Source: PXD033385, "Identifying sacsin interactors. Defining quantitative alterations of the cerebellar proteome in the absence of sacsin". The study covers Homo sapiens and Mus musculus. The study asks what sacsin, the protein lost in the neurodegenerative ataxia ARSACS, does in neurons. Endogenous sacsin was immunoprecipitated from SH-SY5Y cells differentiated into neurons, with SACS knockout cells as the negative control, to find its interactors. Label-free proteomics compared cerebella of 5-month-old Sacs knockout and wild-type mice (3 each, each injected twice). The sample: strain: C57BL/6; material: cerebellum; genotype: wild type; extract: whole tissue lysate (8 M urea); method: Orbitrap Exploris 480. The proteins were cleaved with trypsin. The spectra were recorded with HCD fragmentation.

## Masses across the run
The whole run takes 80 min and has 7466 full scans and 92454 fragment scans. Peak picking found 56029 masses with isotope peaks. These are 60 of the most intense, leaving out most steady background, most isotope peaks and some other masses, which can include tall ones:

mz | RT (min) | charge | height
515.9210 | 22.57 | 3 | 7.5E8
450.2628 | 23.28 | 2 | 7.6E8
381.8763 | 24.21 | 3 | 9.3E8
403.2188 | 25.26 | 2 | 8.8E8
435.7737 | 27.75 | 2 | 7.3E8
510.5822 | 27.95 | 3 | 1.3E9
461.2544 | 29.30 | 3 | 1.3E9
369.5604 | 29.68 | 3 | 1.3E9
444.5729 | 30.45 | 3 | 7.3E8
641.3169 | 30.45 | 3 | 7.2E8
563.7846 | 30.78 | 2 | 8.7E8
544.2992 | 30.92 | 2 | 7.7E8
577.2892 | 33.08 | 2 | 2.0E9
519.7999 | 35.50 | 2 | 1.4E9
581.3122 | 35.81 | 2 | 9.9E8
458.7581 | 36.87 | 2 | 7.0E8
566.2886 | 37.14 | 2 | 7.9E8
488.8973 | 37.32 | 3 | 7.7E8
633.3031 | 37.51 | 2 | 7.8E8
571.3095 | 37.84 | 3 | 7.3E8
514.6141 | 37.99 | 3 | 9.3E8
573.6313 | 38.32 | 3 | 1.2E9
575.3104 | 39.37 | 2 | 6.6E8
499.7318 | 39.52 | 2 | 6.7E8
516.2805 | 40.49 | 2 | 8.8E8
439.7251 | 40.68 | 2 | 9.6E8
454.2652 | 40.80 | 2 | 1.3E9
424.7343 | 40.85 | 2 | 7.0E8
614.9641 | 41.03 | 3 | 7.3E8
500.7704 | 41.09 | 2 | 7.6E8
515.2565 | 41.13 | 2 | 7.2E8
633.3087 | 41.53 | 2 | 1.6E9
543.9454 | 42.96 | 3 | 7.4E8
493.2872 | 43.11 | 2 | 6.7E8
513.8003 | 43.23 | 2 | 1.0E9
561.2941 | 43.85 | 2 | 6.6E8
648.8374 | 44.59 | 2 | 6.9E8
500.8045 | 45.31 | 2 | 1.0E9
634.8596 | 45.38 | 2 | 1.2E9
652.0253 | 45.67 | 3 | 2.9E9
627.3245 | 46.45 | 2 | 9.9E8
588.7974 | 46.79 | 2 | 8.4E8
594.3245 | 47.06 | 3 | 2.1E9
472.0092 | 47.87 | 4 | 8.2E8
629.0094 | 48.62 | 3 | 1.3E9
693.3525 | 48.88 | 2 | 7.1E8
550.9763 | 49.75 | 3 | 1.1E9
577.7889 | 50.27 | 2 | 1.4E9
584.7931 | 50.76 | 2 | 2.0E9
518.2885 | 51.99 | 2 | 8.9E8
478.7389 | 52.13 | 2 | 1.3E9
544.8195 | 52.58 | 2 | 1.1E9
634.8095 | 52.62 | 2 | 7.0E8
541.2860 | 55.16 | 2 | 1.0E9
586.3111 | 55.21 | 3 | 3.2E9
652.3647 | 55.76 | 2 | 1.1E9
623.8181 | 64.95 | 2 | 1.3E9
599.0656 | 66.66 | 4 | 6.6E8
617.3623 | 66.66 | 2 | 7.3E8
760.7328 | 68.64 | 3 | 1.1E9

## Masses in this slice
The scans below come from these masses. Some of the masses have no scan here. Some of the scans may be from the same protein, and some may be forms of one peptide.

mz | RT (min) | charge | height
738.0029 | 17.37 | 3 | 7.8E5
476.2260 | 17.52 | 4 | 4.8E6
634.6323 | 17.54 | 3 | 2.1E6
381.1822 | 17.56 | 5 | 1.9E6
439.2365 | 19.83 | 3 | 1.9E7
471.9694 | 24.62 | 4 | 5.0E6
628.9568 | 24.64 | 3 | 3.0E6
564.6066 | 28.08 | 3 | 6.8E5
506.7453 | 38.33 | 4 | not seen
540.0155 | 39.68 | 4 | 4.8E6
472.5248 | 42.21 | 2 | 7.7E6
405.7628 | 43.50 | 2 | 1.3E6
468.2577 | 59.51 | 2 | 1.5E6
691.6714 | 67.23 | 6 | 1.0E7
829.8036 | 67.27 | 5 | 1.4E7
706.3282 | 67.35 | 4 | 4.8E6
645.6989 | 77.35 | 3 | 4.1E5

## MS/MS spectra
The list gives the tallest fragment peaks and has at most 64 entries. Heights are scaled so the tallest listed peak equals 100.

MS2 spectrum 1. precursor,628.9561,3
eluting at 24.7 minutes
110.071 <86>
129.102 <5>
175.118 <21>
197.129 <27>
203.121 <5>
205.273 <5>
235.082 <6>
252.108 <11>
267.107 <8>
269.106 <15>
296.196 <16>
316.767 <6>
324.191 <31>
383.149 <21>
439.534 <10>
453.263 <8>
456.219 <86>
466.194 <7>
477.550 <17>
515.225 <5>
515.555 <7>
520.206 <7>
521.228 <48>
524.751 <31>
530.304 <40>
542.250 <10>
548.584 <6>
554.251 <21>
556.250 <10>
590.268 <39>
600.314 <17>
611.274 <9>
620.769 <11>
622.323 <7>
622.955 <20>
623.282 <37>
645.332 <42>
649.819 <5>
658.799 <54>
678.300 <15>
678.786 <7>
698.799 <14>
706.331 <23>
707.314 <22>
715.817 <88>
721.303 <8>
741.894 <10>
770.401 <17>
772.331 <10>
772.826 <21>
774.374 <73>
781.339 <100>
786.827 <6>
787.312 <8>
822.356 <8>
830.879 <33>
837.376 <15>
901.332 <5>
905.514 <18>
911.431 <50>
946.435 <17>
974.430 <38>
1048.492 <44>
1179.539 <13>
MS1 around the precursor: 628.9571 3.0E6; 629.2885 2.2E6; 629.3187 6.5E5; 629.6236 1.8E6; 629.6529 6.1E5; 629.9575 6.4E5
Matched peaks:
175.118	y1 +R
530.304	y4 +QQV
645.332	y5 +D
774.374	y6 +E
911.431	y7 +H
456.219	y7^2
1048.492	y8 +H
524.751	y8^2
1179.539	y9 +M
590.268	y9^2
658.799	y10^2 +H
715.817	y11^2 +N
781.339	y12^2 +M
521.228	y12^3
830.879	y13^2 +V
554.251	y13^3
324.191	b3 +(pyro)-QLV
706.331	b6 +MNH
837.376	b7 +M
974.430	b8 +H
556.250	b9^2 +H
620.769	b10^2 +E
772.331	y12-18^2
772.826	y12-17^2
822.356	y13-17^2
197.129	a2
296.196	a3
946.435	a8
622.955	parent-18^3
623.282	parent-17^3
252.108	int NH
267.107	int HE
269.106	int HM
383.149	int MNH
520.206	int NHMH
110.071	Imm-H
Peptide call: (pyro)-QLVMNHMHHEDQQVR
Chance of being right: 99%
Protein: V-type proton ATPase subunit H (Atp6v1h, Q8BVE3)

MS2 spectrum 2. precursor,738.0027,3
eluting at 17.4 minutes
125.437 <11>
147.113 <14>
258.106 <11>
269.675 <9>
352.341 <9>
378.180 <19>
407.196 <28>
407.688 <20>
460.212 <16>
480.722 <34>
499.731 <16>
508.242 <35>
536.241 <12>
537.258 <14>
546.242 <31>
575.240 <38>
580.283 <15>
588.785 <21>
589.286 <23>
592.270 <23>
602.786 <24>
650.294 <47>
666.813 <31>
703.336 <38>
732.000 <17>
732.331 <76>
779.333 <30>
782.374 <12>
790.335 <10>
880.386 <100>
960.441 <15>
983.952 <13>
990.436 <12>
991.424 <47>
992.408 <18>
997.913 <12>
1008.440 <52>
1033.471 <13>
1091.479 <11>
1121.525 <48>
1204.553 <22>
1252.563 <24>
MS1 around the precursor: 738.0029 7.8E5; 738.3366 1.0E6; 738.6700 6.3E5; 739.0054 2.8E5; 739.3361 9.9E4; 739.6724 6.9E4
Matched peaks:
147.113	y1 +K
378.180	y3 +C(cam)A
650.294	y6 +GSQ
779.333	y7 +E
880.386	y8 +T
1008.440	y9 +Q
1121.525	y10 +L
1252.563	y11 +M
460.212	b4
575.240	b5 +D
703.336	b6 +K
960.441	b8 +QE
480.722	b8^2
1091.479	b9 +M
546.242	b9^2
1204.553	b10 +L
602.786	b10^2
666.813	b11^2 +Q
990.436	y9-18
991.424	y9-17
407.196	b7-18^2
407.688	b7-17^2
732.000	parent-18^3
732.331	parent-17^3
258.106	int QE
Peptide call: RSSEDKQEMLQTEGSQC(cam)AK
Chance of being right: 99%
Protein: V-type proton ATPase subunit H (Atp6v1h, Q8BVE3)

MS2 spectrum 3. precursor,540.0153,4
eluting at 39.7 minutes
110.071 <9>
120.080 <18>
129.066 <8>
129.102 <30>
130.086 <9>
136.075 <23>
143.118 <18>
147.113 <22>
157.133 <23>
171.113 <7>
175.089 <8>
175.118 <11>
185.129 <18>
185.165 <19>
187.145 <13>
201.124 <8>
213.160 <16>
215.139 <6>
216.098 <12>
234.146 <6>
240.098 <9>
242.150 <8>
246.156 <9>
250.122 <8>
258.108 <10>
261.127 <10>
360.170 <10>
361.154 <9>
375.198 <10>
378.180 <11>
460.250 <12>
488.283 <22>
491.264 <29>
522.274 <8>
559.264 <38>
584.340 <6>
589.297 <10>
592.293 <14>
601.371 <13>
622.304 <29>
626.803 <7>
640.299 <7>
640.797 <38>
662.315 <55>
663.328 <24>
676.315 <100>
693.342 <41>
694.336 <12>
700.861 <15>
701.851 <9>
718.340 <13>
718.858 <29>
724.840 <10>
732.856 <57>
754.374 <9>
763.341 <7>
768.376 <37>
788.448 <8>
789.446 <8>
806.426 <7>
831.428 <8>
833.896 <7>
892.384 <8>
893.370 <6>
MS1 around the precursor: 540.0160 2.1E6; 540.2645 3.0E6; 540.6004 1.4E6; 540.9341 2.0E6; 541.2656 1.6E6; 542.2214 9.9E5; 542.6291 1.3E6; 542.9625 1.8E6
Matched peaks:
147.113	y1 +K
250.122	y2 +C
378.180	y3 +Q
491.264	y4 +I
622.304	y5 +M
693.342	y6 +A
806.426	y7 +L
559.264	b9^2
640.797	b10^2 +Y
676.315	b11^2 +A
732.856	b12^2 +L
768.376	b13^2 +A
833.896	b14^2 +M
129.102	y1-18
130.086	y1-17
360.170	y3-18
361.154	y3-17
718.858	y12-17^2
157.133	int AL-28
185.129	int AL
240.098	int QE-18
242.150	int IQ
258.108	int QE
136.075	Imm-Y
Peptide call: STERETRQEYALAMIQCK
Chance of being right: 99%
Protein: V-type proton ATPase subunit H (Atp6v1h, Q8BVE3)

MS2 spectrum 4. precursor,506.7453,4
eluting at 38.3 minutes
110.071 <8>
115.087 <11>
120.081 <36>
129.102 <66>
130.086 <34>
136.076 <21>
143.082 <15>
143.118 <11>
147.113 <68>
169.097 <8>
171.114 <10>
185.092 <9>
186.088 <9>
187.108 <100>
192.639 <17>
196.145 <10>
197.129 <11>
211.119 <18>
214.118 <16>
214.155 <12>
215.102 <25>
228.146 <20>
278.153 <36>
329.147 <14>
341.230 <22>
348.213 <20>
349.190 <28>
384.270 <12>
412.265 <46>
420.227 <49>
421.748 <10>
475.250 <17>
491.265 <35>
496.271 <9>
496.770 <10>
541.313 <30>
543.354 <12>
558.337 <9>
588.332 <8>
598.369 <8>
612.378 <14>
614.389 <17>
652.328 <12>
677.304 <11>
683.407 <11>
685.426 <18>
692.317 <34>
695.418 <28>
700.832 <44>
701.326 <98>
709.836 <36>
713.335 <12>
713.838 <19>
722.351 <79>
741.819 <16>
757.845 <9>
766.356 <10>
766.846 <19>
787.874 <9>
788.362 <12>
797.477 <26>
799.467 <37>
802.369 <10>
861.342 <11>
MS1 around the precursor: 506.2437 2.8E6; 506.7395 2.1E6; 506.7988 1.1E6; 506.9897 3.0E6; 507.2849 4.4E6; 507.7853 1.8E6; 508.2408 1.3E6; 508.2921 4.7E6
Matched peaks: none
Peptide call: no reliable match

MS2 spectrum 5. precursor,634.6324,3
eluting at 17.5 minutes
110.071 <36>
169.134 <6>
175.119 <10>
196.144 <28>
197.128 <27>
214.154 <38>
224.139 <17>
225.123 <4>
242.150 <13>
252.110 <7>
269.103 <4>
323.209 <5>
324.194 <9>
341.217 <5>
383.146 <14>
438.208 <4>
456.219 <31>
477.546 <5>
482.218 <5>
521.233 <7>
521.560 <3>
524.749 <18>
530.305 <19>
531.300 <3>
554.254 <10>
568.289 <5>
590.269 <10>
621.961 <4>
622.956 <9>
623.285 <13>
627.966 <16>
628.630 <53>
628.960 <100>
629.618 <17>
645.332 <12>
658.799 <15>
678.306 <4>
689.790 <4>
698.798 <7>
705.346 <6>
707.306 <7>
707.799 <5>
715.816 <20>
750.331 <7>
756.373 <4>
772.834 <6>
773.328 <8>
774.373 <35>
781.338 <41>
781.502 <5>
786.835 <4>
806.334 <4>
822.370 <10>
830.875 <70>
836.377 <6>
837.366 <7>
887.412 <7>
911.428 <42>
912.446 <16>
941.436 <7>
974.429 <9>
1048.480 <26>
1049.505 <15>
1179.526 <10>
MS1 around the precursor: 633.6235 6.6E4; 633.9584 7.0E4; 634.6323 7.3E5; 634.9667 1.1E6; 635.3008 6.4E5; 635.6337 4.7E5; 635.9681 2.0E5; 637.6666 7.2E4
Relative to scan 1, the neutral mass is about 17.03 Da heavier. Shared peaks include that scan's y9, y9^2, y10^2, y11^2, y12^2, y12^3, y13^2 and y13^3. Moved by the same mass: that scan's b3 to 341.217.
Matched peaks:
175.119	y1 +R
530.305	y4 +QQV
645.332	y5 +D
774.373	y6 +E
911.428	y7 +H
456.219	y7^2
1048.480	y8 +H
524.749	y8^2
1179.526	y9 +M
590.269	y9^2
658.799	y10^2 +H
715.816	y11^2 +N
781.338	y12^2 +M
521.233	y12^3
830.875	y13^2 +V
554.254	y13^3
887.412	y14^2 +L
242.150	b2 +QL
341.217	b3 +V
707.306	y11-17^2
772.834	y12-17^2
822.370	y13-17^2
224.139	b2-18
225.123	b2-17
323.209	b3-18
324.194	b3-17
568.289	b5-18
705.346	b6-18
837.366	b7-17
974.429	b8-17
806.334	b13-17^2
214.154	a2
628.630	parent-18^3
628.960	parent-17^3
252.110	int NH
383.146	int MNH
482.218	int VMNH
110.071	Imm-H
Peptide call: QLVMNHMHHEDQQVR
Chance of being right: 99%
Protein: V-type proton ATPase subunit H (Atp6v1h, Q8BVE3)

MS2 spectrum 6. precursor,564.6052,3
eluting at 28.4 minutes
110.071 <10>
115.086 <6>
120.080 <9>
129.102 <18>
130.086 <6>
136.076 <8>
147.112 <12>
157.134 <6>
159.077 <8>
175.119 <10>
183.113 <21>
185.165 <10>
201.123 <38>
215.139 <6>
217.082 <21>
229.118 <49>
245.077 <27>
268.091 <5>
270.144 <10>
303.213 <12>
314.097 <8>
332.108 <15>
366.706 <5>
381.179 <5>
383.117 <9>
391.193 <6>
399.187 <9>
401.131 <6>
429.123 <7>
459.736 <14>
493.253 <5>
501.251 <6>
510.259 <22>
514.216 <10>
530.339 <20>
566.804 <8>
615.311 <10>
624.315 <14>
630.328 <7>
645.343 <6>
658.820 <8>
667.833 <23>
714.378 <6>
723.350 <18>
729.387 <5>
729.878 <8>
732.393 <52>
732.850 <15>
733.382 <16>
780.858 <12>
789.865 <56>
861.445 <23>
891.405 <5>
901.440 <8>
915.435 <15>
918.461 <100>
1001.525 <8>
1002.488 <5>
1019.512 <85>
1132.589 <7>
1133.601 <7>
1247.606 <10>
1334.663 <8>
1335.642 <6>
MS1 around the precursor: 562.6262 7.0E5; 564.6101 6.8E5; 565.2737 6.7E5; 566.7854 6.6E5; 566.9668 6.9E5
Matched peaks:
147.112	y1 +K
303.213	y2 +R
530.339	y4 +QV
732.393	y6 +SD
366.706	y6^2
861.445	y7 +E
918.461	y8 +G
459.736	y8^2
1019.512	y9 +T
510.259	y9^2
1132.589	y10 +L
566.804	y10^2
1247.606	y11 +S(fo)
624.315	y11^2
1334.663	y12 +S
667.833	y12^2
789.865	y14^2 +DE
229.118	b2 +ID
129.102	y1-18
130.086	y1-17
714.378	y6-18
901.440	y8-17
1002.488	y9-17
501.251	y9-18^2
615.311	y11-18^2
658.820	y12-18^2
723.350	y13-18^2
780.858	y14-18^2
201.123	a2
159.077	int TG
215.139	int LT
217.082	int ES
245.077	int DE
314.097	int DES-18
332.108	int DES
1133.601	y10 M+1
Peptide call: IDESS(fo)LTGESDQVRK
Chance of being right: 85%
Protein: Plasma membrane calcium-transporting ATPase 2 (Atp2b2, Q9R0K7)

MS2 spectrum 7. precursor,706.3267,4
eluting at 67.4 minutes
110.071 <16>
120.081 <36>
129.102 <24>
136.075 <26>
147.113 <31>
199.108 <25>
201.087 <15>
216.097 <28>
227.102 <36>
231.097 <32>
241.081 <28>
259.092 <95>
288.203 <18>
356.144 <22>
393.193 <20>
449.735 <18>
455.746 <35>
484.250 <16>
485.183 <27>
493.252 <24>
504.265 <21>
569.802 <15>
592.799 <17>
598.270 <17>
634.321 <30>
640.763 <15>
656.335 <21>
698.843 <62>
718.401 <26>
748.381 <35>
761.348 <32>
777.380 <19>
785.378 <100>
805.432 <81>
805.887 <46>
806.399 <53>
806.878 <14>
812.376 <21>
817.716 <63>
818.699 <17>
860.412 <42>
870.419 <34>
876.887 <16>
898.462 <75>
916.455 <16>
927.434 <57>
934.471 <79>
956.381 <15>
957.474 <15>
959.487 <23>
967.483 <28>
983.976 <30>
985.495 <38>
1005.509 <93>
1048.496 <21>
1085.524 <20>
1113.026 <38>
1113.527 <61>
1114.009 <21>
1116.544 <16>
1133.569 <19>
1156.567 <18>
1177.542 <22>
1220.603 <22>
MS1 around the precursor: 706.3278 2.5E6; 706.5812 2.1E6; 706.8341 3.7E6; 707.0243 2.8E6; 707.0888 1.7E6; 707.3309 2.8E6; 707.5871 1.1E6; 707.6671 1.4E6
Matched peaks:
288.203	y2 +LR
455.746	y7^2
569.802	y9^2 +ID
634.321	y10^2 +E
698.843	y11^2 +E
748.381	y12^2 +V
805.887	y13^2 +D
870.419	y14^2 +E
927.434	y15^2 +N
983.976	y16^2 +L
1048.496	y17^2 +E
1113.026	y18^2 +E
1177.542	y19^2 +E
817.716	y20^3 +P
259.092	b2 +EE
598.270	b5 +IPE
241.081	b2-18
231.097	a2
356.144	int PEE
110.071	Imm-H
1113.527	y18^2 M+1
Peptide call: EEIPEEELNEDVEEIDHAERELR
Chance of being right: 99%
Protein: Plasma membrane calcium-transporting ATPase 2 (Atp2b2, Q9R0K7)
Probable co-eluting peptide: ERLQEELSQAESTIDELK, 3+, precursor 706.69. Ions: y1 147.113, y4 504.265, b5 656.335, y6 718.401, b6 785.378, y7 805.432, b7 898.462, y8 934.471, b8 985.495, y9 1005.509, y10 1133.569, y11 1220.603

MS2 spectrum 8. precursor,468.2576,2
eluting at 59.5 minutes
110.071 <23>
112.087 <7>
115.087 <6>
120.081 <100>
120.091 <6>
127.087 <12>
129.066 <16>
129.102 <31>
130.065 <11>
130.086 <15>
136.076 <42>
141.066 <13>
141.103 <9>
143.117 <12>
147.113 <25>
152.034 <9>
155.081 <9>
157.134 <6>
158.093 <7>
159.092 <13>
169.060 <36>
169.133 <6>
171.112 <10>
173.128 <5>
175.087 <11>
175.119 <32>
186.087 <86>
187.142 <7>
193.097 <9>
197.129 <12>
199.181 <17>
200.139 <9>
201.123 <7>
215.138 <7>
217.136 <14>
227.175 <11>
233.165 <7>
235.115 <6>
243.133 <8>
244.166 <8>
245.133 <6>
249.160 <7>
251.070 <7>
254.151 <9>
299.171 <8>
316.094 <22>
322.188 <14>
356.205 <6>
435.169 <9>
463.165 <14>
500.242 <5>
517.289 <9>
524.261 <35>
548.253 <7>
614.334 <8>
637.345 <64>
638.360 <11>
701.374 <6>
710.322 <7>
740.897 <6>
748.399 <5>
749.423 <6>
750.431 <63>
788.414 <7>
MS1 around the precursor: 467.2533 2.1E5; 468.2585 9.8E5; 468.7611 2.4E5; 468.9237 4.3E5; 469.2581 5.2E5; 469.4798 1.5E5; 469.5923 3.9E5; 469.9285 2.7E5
Matched peaks:
175.119	y1 +R
322.188	y2 +F
524.261	y3 +W(ox)
637.345	y4 +L
750.431	y5 +I
186.087	b2 +GQ
299.171	b3 +I
614.334	b5 +LW(ox)
169.060	b2-17
158.093	a2
199.181	int IL-28
227.175	int IL
112.087	Imm-R-17
120.081	Imm-F
159.092	Imm-W
Peptide call: GQILW(ox)FR
Chance of being right: 90%
Protein: Plasma membrane calcium-transporting ATPase 2 (Atp2b2, Q9R0K7) (or a close relative)

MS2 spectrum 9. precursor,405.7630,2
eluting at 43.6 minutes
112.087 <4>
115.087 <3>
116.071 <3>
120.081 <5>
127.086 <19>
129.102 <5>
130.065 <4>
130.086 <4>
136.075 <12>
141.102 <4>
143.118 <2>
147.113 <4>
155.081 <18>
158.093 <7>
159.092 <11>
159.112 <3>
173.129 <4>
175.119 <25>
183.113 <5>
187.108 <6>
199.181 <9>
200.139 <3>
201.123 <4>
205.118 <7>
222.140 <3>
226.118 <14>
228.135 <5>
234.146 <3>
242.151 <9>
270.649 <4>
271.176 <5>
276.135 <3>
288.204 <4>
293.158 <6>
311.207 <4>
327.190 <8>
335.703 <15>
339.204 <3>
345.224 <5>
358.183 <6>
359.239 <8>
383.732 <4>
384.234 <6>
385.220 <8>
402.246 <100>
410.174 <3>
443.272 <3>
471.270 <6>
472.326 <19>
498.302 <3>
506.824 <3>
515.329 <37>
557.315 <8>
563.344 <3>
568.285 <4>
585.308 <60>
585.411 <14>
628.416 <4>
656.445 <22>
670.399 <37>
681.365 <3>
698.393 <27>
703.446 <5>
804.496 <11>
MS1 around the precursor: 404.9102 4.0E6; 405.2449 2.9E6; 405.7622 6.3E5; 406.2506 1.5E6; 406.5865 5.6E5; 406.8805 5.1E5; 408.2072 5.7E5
Matched peaks:
175.119	y1 +R
288.204	y2 +L
359.239	y3 +A
472.326	y4 +L
585.411	y5 +L
656.445	y6 +A
155.081	b2 +GP
226.118	b3 +A
339.204	b4 +L
158.093	y1-17
271.176	y2-17
127.086	a2
311.207	a4
112.087	Imm-R-17
Peptide call: GPALLALR
Chance of being right: 99%
Protein: Phosphodiesterase (Pde10a, A0A384DV92)
Probable co-eluting peptide: SNRLNILGGLR, 3+, precursor 404.91. Ions: y3 345.224, b3 358.183, y4 402.246, b4 471.270, y5 515.329, b5 585.308, y6 628.416, b6 698.393

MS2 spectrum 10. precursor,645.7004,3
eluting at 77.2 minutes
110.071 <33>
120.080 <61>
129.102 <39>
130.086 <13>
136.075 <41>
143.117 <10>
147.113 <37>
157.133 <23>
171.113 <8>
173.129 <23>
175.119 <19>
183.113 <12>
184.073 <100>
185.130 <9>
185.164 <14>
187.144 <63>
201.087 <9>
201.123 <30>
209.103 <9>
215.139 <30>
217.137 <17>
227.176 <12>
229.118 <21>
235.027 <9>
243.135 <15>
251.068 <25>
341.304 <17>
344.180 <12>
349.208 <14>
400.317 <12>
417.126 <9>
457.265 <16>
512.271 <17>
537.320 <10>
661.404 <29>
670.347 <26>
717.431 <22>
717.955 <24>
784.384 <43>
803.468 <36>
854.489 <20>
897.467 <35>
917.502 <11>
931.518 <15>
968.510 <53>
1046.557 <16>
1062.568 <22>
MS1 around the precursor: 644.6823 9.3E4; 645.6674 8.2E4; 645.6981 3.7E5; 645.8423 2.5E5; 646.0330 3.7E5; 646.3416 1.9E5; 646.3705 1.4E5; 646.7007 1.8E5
Matched peaks:
147.113	y1 +K
349.208	y3 +TT
512.271	y4 +Y
670.347	y6 +SA
784.384	y7 +N
897.467	y8 +I
968.510	y9 +A
215.139	b2 +TL
344.180	b3 +E
457.265	b4 +L
854.489	b8
129.102	y1-18
130.086	y1-17
187.144	a2
136.075	Imm-Y
Peptide call: TLELLVNAIAINSAYTTK
Chance of being right: 99%
Protein: Plasma membrane calcium-transporting ATPase 2 (Atp2b2, Q9R0K7)

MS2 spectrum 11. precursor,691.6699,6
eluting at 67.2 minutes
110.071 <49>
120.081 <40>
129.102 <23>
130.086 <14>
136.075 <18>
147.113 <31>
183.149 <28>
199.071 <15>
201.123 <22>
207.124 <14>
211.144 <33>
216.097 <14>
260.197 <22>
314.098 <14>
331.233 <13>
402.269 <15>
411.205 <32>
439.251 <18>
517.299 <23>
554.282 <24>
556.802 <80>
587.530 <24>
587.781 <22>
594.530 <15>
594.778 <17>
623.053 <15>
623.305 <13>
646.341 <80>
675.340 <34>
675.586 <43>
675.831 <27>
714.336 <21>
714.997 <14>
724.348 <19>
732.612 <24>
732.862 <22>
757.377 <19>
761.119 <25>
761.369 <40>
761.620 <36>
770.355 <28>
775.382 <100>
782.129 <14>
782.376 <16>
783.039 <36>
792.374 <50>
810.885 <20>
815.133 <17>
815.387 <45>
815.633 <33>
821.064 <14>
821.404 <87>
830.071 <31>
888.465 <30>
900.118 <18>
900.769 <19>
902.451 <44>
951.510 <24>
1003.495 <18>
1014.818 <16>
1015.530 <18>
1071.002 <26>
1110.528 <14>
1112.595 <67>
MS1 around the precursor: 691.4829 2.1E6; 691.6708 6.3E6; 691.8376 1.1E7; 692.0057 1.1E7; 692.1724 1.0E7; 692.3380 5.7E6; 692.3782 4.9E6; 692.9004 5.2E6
Matched peaks:
147.113	y1 +K
260.197	y2 +L
331.233	y3 +A
402.269	y4 +A
517.299	y5 +D
646.341	y6 +E
775.382	y7 +E
888.465	y8 +L
1003.495	y9 +D
724.348	y13^2
1071.002	b18^2
714.336	b18^3
792.374	b20^3 +PH
830.071	b21^3 +I
900.118	b23^3 +PL
129.102	y1-18
130.086	y1-17
757.377	y7-18
1110.528	b19-18^2
554.282	int PLIDD
110.071	Imm-H
120.081	Imm-F
Peptide call: TSIHNFMAHPEFRIEDSQPHIPLIDDTDLEEDAALK
Chance of being right: 90%
Protein: Plasma membrane calcium-transporting ATPase 2 (Atp2b2, Q9R0K7)

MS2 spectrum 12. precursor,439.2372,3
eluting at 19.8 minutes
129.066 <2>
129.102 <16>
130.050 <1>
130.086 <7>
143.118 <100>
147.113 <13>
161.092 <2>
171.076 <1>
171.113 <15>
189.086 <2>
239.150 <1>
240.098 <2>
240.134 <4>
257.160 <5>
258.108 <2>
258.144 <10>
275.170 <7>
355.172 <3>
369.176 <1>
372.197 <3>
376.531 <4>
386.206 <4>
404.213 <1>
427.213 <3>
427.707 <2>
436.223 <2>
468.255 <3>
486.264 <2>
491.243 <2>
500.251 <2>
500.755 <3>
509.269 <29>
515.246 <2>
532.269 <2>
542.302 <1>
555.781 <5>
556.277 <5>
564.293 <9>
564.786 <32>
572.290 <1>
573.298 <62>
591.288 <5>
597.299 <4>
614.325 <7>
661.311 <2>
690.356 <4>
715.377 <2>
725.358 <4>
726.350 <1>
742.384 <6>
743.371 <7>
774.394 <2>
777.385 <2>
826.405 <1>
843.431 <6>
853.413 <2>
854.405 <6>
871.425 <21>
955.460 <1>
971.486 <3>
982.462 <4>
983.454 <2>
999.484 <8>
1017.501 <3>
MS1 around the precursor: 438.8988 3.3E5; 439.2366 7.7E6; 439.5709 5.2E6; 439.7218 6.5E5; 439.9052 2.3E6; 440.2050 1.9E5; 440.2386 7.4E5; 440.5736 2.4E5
Matched peaks:
147.113	y1 +K
275.170	y2 +Q
404.213	y3 +E
532.269	y4 +Q
661.311	y5 +E
774.394	y6 +I
509.269	y8^2 +SR
573.298	y9^2 +Q
171.113	b2 +GL
386.206	b4 +QS
542.302	b5 +R
129.102	y1-18
130.086	y1-17
257.160	y2-18
258.144	y2-17
515.246	y4-17
500.755	y8-17^2
564.293	y9-18^2
564.786	y9-17^2
369.176	b4-17
143.118	a2
240.098	int EQ-18
258.108	int EQ
372.197	int QSR
486.264	int SRIE
Peptide call: GLQSRIEQEQK
Chance of being right: 99%
Protein: Plasma membrane calcium-transporting ATPase 2 (Atp2b2, Q9R0K7) (or a close relative)

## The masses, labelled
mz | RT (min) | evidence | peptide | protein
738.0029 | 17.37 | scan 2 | RSSEDKQEMLQTEGSQC(cam)AK | Atp6v1h
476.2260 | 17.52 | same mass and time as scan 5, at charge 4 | QLVMNHMHHEDQQVR | Atp6v1h
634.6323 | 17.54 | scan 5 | QLVMNHMHHEDQQVR | Atp6v1h
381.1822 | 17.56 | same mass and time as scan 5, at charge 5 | QLVMNHMHHEDQQVR | Atp6v1h
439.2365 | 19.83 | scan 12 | GLQSRIEQEQK | Atp2b2 (or a close relative)
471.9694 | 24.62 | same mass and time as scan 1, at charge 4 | (pyro)-QLVMNHMHHEDQQVR | Atp6v1h
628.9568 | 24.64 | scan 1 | (pyro)-QLVMNHMHHEDQQVR | Atp6v1h
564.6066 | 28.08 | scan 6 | IDESS(fo)LTGESDQVRK | Atp2b2
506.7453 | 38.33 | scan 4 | unlabelled | -
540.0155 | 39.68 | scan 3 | STERETRQEYALAMIQCK | Atp6v1h
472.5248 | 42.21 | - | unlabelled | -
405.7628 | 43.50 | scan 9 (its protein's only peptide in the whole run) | GPALLALR | Pde10a (rests on one peptide)
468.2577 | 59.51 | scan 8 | GQILW(ox)FR | Atp2b2 (or a close relative)
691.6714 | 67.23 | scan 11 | TSIHNFMAHPEFRIEDSQPHIPLIDDTDLEEDAALK | Atp2b2
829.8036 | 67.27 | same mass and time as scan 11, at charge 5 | TSIHNFMAHPEFRIEDSQPHIPLIDDTDLEEDAALK | Atp2b2
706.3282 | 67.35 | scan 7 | EEIPEEELNEDVEEIDHAERELR | Atp2b2
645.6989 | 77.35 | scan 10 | TLELLVNAIAINSAYTTK | Atp2b2

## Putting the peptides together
- Scans 1, 2, 3 and 5: 3 peptides of V-type proton ATPase subunit H (Atp6v1h, Q8BVE3). These scans cover residues 57-75, 296-313 and 435-449 of its 483 residues.
- Scans 6, 7, 8, 10, 11 and 12: 6 peptides of Plasma membrane calcium-transporting ATPase 2 (Atp2b2, Q9R0K7). These scans cover residues 181-191, 236-250, 489-506, 1057-1079, 1081-1087 and 1117-1152 of its 1198 residues. 2 of the peptides could also come from a close relative.